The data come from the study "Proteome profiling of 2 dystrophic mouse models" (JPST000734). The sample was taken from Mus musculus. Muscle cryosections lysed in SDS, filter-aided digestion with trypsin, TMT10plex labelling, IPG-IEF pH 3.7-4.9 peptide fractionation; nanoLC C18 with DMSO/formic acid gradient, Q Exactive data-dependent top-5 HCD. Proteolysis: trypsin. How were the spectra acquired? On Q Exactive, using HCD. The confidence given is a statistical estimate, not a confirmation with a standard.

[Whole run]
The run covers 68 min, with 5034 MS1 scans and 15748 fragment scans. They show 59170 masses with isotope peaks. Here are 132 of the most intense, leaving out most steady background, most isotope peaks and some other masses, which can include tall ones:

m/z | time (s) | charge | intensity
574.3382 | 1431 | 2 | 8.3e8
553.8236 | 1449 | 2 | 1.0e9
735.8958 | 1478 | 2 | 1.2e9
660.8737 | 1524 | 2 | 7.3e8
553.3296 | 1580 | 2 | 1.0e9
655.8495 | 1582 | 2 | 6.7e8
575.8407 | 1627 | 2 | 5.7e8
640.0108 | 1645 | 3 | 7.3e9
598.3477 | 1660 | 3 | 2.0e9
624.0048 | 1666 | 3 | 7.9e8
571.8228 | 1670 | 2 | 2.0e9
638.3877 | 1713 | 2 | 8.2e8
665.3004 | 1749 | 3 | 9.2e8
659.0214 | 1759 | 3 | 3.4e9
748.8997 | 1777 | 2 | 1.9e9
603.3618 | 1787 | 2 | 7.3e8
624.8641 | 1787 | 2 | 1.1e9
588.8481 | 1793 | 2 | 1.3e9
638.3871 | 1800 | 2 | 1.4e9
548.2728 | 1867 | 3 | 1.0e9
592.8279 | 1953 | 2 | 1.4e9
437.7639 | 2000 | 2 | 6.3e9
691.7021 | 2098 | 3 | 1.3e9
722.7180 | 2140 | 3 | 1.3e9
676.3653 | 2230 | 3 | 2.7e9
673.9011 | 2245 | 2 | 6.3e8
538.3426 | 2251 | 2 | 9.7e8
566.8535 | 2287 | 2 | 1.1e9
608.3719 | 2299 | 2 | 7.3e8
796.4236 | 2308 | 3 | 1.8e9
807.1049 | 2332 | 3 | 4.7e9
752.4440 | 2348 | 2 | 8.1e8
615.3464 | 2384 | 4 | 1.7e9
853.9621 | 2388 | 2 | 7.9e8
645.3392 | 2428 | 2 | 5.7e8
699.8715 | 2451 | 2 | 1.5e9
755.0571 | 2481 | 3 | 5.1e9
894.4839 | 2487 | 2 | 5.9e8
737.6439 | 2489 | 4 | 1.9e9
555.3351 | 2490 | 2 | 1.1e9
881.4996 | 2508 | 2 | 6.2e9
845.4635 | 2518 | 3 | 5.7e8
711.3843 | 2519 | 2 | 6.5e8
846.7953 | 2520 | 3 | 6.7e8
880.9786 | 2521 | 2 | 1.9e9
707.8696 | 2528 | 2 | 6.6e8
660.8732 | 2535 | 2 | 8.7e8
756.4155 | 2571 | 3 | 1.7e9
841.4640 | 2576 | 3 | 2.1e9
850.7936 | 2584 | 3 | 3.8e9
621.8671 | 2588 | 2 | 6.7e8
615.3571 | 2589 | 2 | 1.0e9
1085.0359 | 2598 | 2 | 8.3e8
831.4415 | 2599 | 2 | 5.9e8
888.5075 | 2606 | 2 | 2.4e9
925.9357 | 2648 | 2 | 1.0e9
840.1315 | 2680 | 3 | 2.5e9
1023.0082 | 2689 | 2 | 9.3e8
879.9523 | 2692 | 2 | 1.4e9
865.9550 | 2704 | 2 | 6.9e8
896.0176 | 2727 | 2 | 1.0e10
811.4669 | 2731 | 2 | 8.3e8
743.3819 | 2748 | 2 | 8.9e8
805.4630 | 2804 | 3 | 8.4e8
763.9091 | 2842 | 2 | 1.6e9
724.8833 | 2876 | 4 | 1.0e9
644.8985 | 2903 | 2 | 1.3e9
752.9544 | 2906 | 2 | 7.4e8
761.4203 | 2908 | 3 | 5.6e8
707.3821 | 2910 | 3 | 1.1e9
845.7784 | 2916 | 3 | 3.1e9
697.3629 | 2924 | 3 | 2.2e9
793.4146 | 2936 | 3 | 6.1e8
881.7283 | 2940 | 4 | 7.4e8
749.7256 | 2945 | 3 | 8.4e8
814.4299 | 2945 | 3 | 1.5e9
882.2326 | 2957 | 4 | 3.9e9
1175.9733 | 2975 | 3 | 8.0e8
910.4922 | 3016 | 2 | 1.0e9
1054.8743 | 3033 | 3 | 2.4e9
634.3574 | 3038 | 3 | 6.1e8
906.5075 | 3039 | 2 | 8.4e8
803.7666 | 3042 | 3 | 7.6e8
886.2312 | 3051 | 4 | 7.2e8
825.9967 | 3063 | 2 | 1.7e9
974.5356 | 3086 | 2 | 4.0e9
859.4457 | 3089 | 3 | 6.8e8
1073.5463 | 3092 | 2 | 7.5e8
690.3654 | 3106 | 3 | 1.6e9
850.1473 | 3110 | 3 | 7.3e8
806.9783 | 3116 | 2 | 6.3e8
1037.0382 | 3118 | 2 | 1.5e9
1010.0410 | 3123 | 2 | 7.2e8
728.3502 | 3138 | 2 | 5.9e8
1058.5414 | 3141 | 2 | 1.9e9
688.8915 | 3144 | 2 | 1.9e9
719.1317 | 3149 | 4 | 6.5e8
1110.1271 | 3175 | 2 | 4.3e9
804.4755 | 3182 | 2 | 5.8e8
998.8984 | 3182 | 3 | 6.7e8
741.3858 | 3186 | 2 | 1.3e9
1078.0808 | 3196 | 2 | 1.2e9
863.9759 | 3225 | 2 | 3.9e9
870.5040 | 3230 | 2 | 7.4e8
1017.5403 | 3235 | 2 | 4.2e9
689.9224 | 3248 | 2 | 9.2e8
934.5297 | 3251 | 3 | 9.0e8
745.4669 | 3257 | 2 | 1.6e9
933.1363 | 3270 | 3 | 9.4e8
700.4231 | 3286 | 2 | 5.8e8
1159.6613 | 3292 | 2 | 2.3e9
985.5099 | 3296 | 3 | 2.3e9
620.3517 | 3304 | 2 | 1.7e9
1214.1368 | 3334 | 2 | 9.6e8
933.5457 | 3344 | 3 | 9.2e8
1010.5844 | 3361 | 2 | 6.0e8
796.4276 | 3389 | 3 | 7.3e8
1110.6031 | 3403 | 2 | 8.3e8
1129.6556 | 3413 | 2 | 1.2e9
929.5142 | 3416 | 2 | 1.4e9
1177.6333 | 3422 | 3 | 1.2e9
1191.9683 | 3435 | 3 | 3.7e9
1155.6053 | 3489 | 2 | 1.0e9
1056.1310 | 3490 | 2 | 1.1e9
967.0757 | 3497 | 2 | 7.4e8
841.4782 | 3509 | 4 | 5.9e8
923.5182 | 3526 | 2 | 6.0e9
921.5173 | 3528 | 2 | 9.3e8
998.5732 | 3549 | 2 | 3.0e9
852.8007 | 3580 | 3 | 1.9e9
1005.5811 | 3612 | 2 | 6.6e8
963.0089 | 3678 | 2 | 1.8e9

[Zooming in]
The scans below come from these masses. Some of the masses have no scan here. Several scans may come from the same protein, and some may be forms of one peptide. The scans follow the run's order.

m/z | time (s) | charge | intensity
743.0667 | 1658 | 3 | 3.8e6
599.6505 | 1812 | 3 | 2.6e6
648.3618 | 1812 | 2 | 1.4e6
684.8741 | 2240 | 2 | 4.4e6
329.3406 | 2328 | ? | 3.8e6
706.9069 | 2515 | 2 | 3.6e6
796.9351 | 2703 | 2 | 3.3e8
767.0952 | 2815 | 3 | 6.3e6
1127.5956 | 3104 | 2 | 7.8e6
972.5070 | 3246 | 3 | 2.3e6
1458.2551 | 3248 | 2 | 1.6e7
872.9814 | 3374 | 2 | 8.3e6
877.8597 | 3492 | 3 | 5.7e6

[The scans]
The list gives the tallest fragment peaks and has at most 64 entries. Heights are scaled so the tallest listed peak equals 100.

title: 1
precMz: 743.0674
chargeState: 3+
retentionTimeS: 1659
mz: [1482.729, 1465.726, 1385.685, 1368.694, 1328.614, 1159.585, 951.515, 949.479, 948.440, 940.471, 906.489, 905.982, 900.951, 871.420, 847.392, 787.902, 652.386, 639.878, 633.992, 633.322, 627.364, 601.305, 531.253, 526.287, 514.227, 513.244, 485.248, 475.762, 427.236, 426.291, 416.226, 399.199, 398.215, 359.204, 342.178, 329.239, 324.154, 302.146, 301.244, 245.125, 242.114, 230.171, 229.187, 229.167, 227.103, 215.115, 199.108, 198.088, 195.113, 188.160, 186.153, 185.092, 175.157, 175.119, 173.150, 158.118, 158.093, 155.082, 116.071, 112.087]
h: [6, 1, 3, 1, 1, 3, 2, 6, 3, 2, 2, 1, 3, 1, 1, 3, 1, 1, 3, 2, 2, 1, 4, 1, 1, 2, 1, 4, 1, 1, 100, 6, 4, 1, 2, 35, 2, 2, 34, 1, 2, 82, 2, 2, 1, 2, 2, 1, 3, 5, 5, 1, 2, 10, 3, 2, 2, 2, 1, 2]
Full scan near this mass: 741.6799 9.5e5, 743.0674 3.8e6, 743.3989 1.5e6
Peptide: (tmt)-VPPEGPK(tmt)DTASSAN(deam)GPSR picked at isotope +1
Reliability: 0.85
Not ruled out: another sequence or form (0.15)
Protein: BAG family molecular chaperone regulator 3 (Bag3, Q9JLV1)
Assignments:
imm R-NH3	112.087
int(GP)	155.082
y1-NH3	158.093
y1	175.119
int(PS)	185.092
int(PP)	195.113
int(PE-CO)	199.108
int(PE)	227.103
whole tag	230.171
int(GPS)	242.114
y2-NH3	245.125
a1	301.244
int(PPE)	324.154
b1	329.239
y3-NH3	342.178
y3	359.204
y4-H2O	398.215
y4-NH3	399.199
y4	416.226
b2	426.291
y5-H2O	513.244
y5-NH3	514.227
y5	531.253
int(GPK(tmt)D)	627.364
y17³⁺	633.322
b8²⁺	639.878
b4	652.386
y14²⁺	787.902
y9	847.392
y16²⁺	900.951
b14²⁺	905.982
b14²⁺ isotope	906.489
y17-H2O²⁺	940.471
y10	948.440
y17²⁺	949.479

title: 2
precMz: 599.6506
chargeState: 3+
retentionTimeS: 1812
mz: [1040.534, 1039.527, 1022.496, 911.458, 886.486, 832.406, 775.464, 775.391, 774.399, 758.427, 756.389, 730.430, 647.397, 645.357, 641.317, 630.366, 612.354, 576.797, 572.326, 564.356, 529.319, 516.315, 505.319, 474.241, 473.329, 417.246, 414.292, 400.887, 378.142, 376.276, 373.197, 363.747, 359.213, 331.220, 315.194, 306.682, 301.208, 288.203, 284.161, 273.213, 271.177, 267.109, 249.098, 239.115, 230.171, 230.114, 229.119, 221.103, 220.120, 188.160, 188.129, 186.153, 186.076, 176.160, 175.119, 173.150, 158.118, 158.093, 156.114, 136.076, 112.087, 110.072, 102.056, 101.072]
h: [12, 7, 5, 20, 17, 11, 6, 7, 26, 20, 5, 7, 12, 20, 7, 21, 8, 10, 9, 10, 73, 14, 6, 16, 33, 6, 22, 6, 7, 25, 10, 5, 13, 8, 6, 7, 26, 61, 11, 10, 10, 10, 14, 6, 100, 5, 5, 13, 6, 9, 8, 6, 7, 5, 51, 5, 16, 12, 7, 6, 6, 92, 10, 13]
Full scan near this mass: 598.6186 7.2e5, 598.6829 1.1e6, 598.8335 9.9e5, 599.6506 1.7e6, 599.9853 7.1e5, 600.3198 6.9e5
Peptide: (tmt)-AIDTQQHEEVELR
Reliability: 0.99
Protein: Ankyrin-1 (Ank1, Q02357)
Assignments:
imm Q	101.072
imm E	102.056
imm H	110.072
imm R-NH3	112.087
y1-NH3	158.093
y1	175.119
int(ID)	229.119
int(TQ)	230.114
whole tag	230.171
int(HE-CO)	239.115
int(HE-H2O)	249.098
int(HE)	267.109
y2-NH3	271.177
a1	273.213
y2	288.203
b1	301.208
b2	414.292
y3	417.246
y4	516.315
b3	529.319
b8²⁺	576.797
b4-H2O	612.354
b4	630.366
b9²⁺	641.317
y5	645.357
a5	730.430
y6-H2O	756.389
b5	758.427
y6	774.399
b6	886.486
y7	911.458
y8-NH3	1022.496
y8	1039.527

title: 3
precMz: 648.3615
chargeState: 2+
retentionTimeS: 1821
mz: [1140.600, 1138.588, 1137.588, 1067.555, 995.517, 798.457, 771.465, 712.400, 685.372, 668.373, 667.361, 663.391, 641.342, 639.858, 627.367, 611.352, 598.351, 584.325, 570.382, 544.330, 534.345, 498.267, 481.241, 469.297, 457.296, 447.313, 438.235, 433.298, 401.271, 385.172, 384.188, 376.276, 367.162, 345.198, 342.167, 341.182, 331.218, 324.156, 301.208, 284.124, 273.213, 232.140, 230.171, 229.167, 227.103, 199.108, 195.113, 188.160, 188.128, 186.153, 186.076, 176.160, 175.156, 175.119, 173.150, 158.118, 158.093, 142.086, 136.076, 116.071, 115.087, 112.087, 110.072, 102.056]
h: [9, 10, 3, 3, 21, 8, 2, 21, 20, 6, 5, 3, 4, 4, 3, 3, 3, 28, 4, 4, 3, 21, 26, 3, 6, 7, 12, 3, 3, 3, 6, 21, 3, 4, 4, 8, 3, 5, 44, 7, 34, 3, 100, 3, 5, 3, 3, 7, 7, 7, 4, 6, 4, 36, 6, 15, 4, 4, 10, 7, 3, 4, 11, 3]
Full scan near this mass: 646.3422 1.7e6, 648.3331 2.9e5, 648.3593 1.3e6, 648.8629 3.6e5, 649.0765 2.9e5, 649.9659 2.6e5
Peptide: (tmt)-APAN(deam)TIPPER
Reliability: 0.99
Protein: Mitochondrial antiviral-signaling protein (Mavs, Q8VCF0)
Assignments:
imm E	102.056
imm R-NH3	112.087
y1-NH3	158.093
y1	175.119
int(PP)	195.113
int(PE-CO)	199.108
int(PE)	227.103
whole tag	230.171
a1	273.213
int(PAN(deam))	284.124
b1	301.208
int(PPE)	324.156
y3-NH3	384.188
int(PAN(deam)T)	385.172
b3	469.297
y4-NH3	481.241
y4	498.267
b4	584.325
y5	611.352
b5-H2O	667.361
b5	685.372
y6	712.400
b6	798.457
y9	995.517

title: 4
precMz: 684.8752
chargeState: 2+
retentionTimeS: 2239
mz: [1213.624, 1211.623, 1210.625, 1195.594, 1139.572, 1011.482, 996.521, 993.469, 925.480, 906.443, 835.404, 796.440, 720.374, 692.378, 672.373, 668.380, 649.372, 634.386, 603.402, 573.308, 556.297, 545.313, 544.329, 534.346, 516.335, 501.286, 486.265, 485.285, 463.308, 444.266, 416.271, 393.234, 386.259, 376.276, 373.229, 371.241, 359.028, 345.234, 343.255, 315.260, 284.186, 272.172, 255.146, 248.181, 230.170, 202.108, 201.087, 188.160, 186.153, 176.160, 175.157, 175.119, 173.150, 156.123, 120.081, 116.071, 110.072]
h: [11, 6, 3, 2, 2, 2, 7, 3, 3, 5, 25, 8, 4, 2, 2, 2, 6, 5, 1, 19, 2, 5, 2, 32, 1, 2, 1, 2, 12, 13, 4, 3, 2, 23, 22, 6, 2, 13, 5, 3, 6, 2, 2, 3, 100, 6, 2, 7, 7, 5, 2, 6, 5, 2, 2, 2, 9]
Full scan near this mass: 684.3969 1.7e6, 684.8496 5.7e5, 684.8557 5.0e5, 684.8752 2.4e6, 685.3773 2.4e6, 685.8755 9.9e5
Peptide: (tmt)-E(me)AEFDASK(tmt)
Reliability: 0.90
Protein: Myosin light chain 3 (Myl3, P09542)
Assignments:
imm F	120.081
int(AE)	201.087
whole tag	230.170
a1	345.234
b1	373.229
y1	376.276
a2	416.271
b2	444.266
y2	463.308
y3-H2O	516.335
y3	534.346
a3	545.313
b3	573.308
y4	649.372
a4	692.378
b4	720.374
y5	796.440
b5	835.404
b6	906.443
y6	925.480
b7	993.469
y7	996.521

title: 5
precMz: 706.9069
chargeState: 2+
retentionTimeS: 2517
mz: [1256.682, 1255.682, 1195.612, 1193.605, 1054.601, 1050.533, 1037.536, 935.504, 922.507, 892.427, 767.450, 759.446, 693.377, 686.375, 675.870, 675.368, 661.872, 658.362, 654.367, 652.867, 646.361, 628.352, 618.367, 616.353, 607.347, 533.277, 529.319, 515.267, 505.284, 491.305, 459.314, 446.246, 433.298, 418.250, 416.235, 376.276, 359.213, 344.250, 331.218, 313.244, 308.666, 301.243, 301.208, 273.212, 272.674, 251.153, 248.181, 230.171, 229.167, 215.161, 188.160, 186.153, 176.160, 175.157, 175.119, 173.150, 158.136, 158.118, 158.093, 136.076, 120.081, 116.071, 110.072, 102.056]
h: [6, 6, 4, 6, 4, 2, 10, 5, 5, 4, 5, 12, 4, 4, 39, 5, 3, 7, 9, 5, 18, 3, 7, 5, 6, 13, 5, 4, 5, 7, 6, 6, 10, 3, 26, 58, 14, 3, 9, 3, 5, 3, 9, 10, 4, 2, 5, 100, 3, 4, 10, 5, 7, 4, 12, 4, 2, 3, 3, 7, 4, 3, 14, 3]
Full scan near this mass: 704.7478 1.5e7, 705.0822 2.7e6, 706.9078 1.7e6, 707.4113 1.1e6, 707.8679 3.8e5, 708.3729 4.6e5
Peptide: (tmt)-ESSLLYDK(tmt)
Reliability: 0.99
Protein: Endoplasmic reticulum aminopeptidase 1 (Erap1, Q9EQH2)
Assignments:
imm E	102.056
imm Y	136.076
whole tag	230.171
a1	331.218
b1	359.213
y1	376.276
a2	418.250
b2	446.246
y2	491.305
a3	505.284
b3-H2O	515.267
b3	533.277
a4	618.367
b4-H2O	628.352
b4	646.361
y3	654.367
b5	759.446
y4	767.450
b6	922.507
b7	1037.536
y7	1054.601

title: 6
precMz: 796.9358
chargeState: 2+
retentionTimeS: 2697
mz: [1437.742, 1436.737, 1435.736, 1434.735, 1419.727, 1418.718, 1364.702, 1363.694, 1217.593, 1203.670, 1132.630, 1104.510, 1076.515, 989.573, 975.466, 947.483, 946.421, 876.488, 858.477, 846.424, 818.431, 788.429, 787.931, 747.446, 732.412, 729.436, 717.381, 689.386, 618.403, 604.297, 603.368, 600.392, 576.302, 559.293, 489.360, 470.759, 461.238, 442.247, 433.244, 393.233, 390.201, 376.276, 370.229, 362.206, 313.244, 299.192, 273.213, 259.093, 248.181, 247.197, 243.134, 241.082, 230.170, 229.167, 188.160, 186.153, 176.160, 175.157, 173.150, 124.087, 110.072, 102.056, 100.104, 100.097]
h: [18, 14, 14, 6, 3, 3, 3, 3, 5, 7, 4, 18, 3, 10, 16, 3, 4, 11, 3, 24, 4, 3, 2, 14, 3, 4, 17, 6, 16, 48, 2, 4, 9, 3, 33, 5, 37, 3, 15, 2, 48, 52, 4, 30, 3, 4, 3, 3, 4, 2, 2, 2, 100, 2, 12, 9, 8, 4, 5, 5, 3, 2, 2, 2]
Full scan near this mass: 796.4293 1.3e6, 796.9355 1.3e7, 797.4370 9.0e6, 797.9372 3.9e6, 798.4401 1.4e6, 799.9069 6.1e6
Peptide: (tmt)-C(cam)AE(me)LEEELK(tmt)
Reliability: 0.90
Protein: Tropomyosin alpha-1 chain (Tpm1, P58771)
Assignments:
imm E	102.056
whole tag	230.170
int(EE-H2O)	241.082
int(LE)	243.134
int(EE)	259.093
a1	362.206
y1	376.276
b1	390.201
a2	433.244
b2	461.238
y2	489.360
a3	576.302
y3-H2O	600.392
b3	604.297
y3	618.403
a4	689.386
b4	717.381
y4-H2O	729.436
y4	747.446
precursor-H2O²⁺	787.931
precursor-NH3²⁺	788.429
a5	818.431
b5	846.424
y5-H2O	858.477
y5	876.488
b6	975.466
y6	989.573
a7	1076.515
b7	1104.510
y7	1132.630
y8	1203.670
b8	1217.593

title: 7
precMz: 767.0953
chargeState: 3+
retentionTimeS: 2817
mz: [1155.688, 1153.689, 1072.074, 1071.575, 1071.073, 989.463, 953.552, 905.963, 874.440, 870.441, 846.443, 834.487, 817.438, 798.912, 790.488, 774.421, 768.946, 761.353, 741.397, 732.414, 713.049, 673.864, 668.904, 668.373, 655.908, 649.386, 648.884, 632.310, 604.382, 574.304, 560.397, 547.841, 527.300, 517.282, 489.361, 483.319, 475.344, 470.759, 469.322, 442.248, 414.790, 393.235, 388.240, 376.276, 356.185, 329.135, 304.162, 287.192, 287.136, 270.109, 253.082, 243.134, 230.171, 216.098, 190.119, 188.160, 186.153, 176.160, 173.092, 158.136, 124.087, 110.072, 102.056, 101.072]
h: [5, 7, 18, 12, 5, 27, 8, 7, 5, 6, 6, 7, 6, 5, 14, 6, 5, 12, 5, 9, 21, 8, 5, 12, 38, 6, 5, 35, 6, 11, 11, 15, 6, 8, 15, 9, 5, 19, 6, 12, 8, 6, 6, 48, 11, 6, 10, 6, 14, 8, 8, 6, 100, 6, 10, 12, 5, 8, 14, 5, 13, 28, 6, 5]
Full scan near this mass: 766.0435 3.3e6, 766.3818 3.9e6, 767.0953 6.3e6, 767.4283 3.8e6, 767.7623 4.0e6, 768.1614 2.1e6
Peptide: (tmt)-GTEDELDK(tmt)YSE(me)ALK(tmt)
Reliability: 0.90
Protein: Tropomyosin alpha-1 chain (Tpm1, P58771) (or a close relative)
Assignments:
imm E	102.056
whole tag	230.171
b1	287.192
y1	376.276
b2	388.240
y2	489.361
b3	517.282
y3	560.397
b4	632.310
y7²⁺	655.908
b8²⁺	673.864
b5	761.353
y5	790.488
b10²⁺	798.912
y10²⁺	834.487
a6	846.443
b11²⁺	870.441
b6	874.440
b12²⁺	905.963
y6	953.552
b7	989.463

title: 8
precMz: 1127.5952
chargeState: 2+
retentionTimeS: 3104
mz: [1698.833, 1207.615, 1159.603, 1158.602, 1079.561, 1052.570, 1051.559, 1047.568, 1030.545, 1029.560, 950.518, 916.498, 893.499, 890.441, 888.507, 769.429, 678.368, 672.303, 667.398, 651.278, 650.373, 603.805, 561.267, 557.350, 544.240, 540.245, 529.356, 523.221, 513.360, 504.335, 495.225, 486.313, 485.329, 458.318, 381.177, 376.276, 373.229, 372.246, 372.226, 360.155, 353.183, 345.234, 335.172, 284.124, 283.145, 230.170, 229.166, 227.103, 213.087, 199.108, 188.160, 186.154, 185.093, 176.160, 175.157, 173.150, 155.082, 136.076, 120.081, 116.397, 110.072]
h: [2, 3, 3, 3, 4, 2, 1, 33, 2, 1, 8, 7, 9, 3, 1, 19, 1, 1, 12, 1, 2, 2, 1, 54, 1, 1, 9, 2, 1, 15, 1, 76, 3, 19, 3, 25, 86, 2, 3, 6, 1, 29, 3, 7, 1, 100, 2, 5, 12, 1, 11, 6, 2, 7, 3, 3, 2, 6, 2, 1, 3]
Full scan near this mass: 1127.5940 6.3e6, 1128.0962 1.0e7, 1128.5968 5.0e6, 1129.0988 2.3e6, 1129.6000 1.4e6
Peptide: (tmt)-E(me)LAPDFYQPGPEYQK(tmt)
Reliability: 0.90
Protein: Junctophilin-2 (Jph2, Q9ET78)
Assignments:
imm F	120.081
imm Y	136.076
int(PG)	155.082
int(PD-CO)	185.093
int(PE-CO)	199.108
int(PD)	213.087
int(PE)	227.103
whole tag	230.170
int(APD)	284.124
a1	345.234
int(PDF)	360.155
b1	373.229
y1	376.276
int(PGPE)	381.177
a2	458.318
b2	486.313
y2	504.335
int(PDFY)	523.221
a3	529.356
int(PGPEY)	544.240
b3	557.350
y3-NH3	650.373
int(PDFYQ)	651.278
y3	667.398
int(PGPEYQ)	672.303
b5	769.429
a6	888.507
y5	893.499
b6	916.498
y6	950.518
y7-H2O	1029.560
y7-NH3	1030.545
y7	1047.568
b7	1079.561
y8-NH3	1158.602
y8-NH3 isotope	1159.603
b8	1207.615

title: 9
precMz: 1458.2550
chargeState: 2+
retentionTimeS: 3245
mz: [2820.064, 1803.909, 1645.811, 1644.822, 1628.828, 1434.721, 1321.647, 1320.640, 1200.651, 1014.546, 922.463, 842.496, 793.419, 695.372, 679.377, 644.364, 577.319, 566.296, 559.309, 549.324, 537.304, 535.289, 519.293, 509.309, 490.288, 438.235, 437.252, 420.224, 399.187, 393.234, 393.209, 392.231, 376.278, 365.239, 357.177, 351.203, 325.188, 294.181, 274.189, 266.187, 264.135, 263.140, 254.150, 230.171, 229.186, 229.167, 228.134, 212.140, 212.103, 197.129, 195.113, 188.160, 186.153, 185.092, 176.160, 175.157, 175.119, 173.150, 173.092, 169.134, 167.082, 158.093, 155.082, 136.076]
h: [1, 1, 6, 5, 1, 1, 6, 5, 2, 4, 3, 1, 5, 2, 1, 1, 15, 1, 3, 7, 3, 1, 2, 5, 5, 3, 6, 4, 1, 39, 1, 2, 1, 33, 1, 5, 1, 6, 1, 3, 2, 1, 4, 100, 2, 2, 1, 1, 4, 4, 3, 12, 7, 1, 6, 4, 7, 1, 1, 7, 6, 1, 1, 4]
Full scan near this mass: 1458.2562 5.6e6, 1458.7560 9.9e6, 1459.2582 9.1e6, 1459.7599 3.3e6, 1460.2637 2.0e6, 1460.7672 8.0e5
Peptide: (tmt)-YPSPPVGSVSAPNLPTAEENLEYVR
Reliability: 0.99
Protein: Crk-like protein (Crkl, P47941)
Assignments:
imm Y	136.076
int(TA-H2O)	155.082
y1-NH3	158.093
int(PS-H2O)	167.082
int(PV-CO)	169.134
int(TA)	173.092
y1	175.119
int(PS)	185.092
int(PP)	195.113
int(PV)	197.129
int(PN)	212.103
int(NL)	228.134
whole tag	230.171
int(PVG)	254.150
int(YV)	263.140
y2	274.189
int(PPV)	294.181
int(PNL)	325.188
int(PPVG)	351.203
int(ENL)	357.177
a1	365.239
b1	393.234
int(PTAE)	399.187
y3-NH3	420.224
y3	437.252
int(PPVGS)	438.235
b2	490.288
int(PSPPVG)	535.289
int(PPVGSV)	537.304
a3	549.324
b3-H2O	559.309
y4	566.296
b3	577.319
y5	679.377
y6	793.419
y7	922.463
b8	1014.546
b10	1200.651
y11	1320.640
y11 isotope	1321.647
y14	1644.822

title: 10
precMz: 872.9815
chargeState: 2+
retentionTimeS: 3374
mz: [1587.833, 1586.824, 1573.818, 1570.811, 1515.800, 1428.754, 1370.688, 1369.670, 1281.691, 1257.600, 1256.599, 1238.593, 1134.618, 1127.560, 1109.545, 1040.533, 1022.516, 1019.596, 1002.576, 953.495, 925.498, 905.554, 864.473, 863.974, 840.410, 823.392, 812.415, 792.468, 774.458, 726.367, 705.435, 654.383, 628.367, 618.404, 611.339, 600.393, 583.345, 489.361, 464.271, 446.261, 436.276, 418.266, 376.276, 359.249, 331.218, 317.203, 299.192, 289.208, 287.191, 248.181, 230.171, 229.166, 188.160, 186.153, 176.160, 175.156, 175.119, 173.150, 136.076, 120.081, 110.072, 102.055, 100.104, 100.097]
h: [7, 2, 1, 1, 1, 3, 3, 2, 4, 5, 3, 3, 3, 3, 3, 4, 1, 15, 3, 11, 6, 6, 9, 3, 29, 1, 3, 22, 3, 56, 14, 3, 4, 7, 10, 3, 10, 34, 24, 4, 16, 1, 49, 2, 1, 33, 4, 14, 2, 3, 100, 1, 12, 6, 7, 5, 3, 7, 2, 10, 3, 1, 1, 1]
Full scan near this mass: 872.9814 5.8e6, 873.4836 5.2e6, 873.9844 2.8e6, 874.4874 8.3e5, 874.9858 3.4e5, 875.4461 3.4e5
Peptide: (tmt)-SFFDNISSELK(tmt)
Reliability: 0.99
Protein: Protein LSM14 homolog B (Lsm14b, Q8CGC4)
Assignments:
imm E	102.055
imm F	120.081
whole tag	230.171
a1	289.208
b1	317.203
y1-NH3	359.249
y1	376.276
a2	436.276
b2-H2O	446.261
b2	464.271
y2	489.361
a3	583.345
y3-H2O	600.393
b3	611.339
y3	618.404
y4	705.435
b4	726.367
y5-H2O	774.458
y5	792.468
a5	812.415
b5	840.410
precursor-H2O²⁺	863.974
precursor-NH3²⁺	864.473
y6	905.554
a6	925.498
b6	953.495
y7-NH3	1002.576
y7	1019.596
b7-H2O	1022.516
b7	1040.533
b8-H2O	1109.545
b8	1127.560
y8	1134.618
b9-H2O	1238.593
b9	1256.599
b9 isotope	1257.600
y9	1281.691
y10	1428.754

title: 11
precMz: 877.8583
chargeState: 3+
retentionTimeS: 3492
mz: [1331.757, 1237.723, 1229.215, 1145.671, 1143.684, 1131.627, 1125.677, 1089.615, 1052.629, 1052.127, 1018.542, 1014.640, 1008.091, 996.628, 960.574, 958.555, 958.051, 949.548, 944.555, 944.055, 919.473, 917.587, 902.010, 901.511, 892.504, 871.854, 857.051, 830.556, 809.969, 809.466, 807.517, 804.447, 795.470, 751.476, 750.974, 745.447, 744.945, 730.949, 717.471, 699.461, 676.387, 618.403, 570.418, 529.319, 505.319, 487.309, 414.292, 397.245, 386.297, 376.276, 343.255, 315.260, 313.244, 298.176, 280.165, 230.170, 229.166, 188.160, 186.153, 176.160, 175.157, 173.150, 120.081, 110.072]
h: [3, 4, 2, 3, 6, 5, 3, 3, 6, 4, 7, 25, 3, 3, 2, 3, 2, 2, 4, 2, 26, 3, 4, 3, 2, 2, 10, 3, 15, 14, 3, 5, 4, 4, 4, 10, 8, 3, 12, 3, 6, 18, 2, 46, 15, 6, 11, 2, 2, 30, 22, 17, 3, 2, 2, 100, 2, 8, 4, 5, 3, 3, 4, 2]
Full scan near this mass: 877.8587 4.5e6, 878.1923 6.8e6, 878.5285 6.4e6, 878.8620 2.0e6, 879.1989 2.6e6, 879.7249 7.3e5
Peptide: (tmt)-IADFQDVLK(tmt)EPSIVLEK(tmt)
Reliability: 0.99
Protein: TBC1 domain family member 13 (Tbc1d13, Q8R3D1)
Assignments:
imm F	120.081
whole tag	230.170
int(PSI-H2O)	280.165
int(PSI)	298.176
a1	315.260
b1	343.255
y1	376.276
a2	386.297
int(PSIV)	397.245
b2	414.292
y2-H2O	487.309
y2	505.319
b3	529.319
int(VLK(tmt))	570.418
y3	618.403
b4	676.387
y4-H2O	699.461
y4	717.471
b9²⁺	744.945
b9²⁺ isotope	745.447
y9²⁺	750.974
y9²⁺ isotope	751.476
b5	804.447
y10²⁺	807.517
b10²⁺	809.466
b10²⁺ isotope	809.969
y5	830.556
y11²⁺	857.051
precursor-H2O³⁺	871.854
b12-H2O²⁺	892.504
b12²⁺	901.511
b12²⁺ isotope	902.010
y6	917.587
b6	919.473
b13²⁺	958.051
b13²⁺ isotope	958.555
y7-H2O	996.628
y7	1014.640
b7	1018.542
y14²⁺	1052.127
y14²⁺ isotope	1052.629
y8-H2O	1125.677
b8	1131.627
y8	1143.684

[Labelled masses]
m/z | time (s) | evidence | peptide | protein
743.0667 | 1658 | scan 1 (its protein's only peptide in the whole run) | (tmt)-VPPEGPK(tmt)DTASSAN(deam)GPSR picked at isotope +1 | Bag3 (rests on one peptide)
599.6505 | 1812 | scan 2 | (tmt)-AIDTQQHEEVELR | Ank1
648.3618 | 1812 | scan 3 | (tmt)-APAN(deam)TIPPER | Mavs
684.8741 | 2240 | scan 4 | (tmt)-E(me)AEFDASK(tmt) | Myl3
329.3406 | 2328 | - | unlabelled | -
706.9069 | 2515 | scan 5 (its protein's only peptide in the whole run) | (tmt)-ESSLLYDK(tmt) | Erap1 (rests on one peptide)
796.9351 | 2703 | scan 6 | (tmt)-C(cam)AE(me)LEEELK(tmt) | Tpm1
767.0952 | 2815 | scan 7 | (tmt)-GTEDELDK(tmt)YSE(me)ALK(tmt) | Tpm1 (or a close relative)
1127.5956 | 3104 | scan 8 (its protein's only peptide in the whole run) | (tmt)-E(me)LAPDFYQPGPEYQK(tmt) | Jph2 (rests on one peptide)
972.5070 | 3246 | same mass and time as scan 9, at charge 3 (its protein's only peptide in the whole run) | (tmt)-YPSPPVGSVSAPNLPTAEENLEYVR | Crkl (rests on one peptide)
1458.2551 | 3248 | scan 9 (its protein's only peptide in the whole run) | (tmt)-YPSPPVGSVSAPNLPTAEENLEYVR | Crkl (rests on one peptide)
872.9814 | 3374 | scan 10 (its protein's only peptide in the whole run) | (tmt)-SFFDNISSELK(tmt) | Lsm14b (rests on one peptide)
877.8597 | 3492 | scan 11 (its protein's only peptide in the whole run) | (tmt)-IADFQDVLK(tmt)EPSIVLEK(tmt) | Tbc1d13 (rests on one peptide)

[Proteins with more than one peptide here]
- Scans 6 and 7: 2 peptides of Tropomyosin alpha-1 chain (Tpm1, P58771). These scans cover residues 52-65 and 190-198 of its 284 residues. 1 of the peptides could also come from a close relative.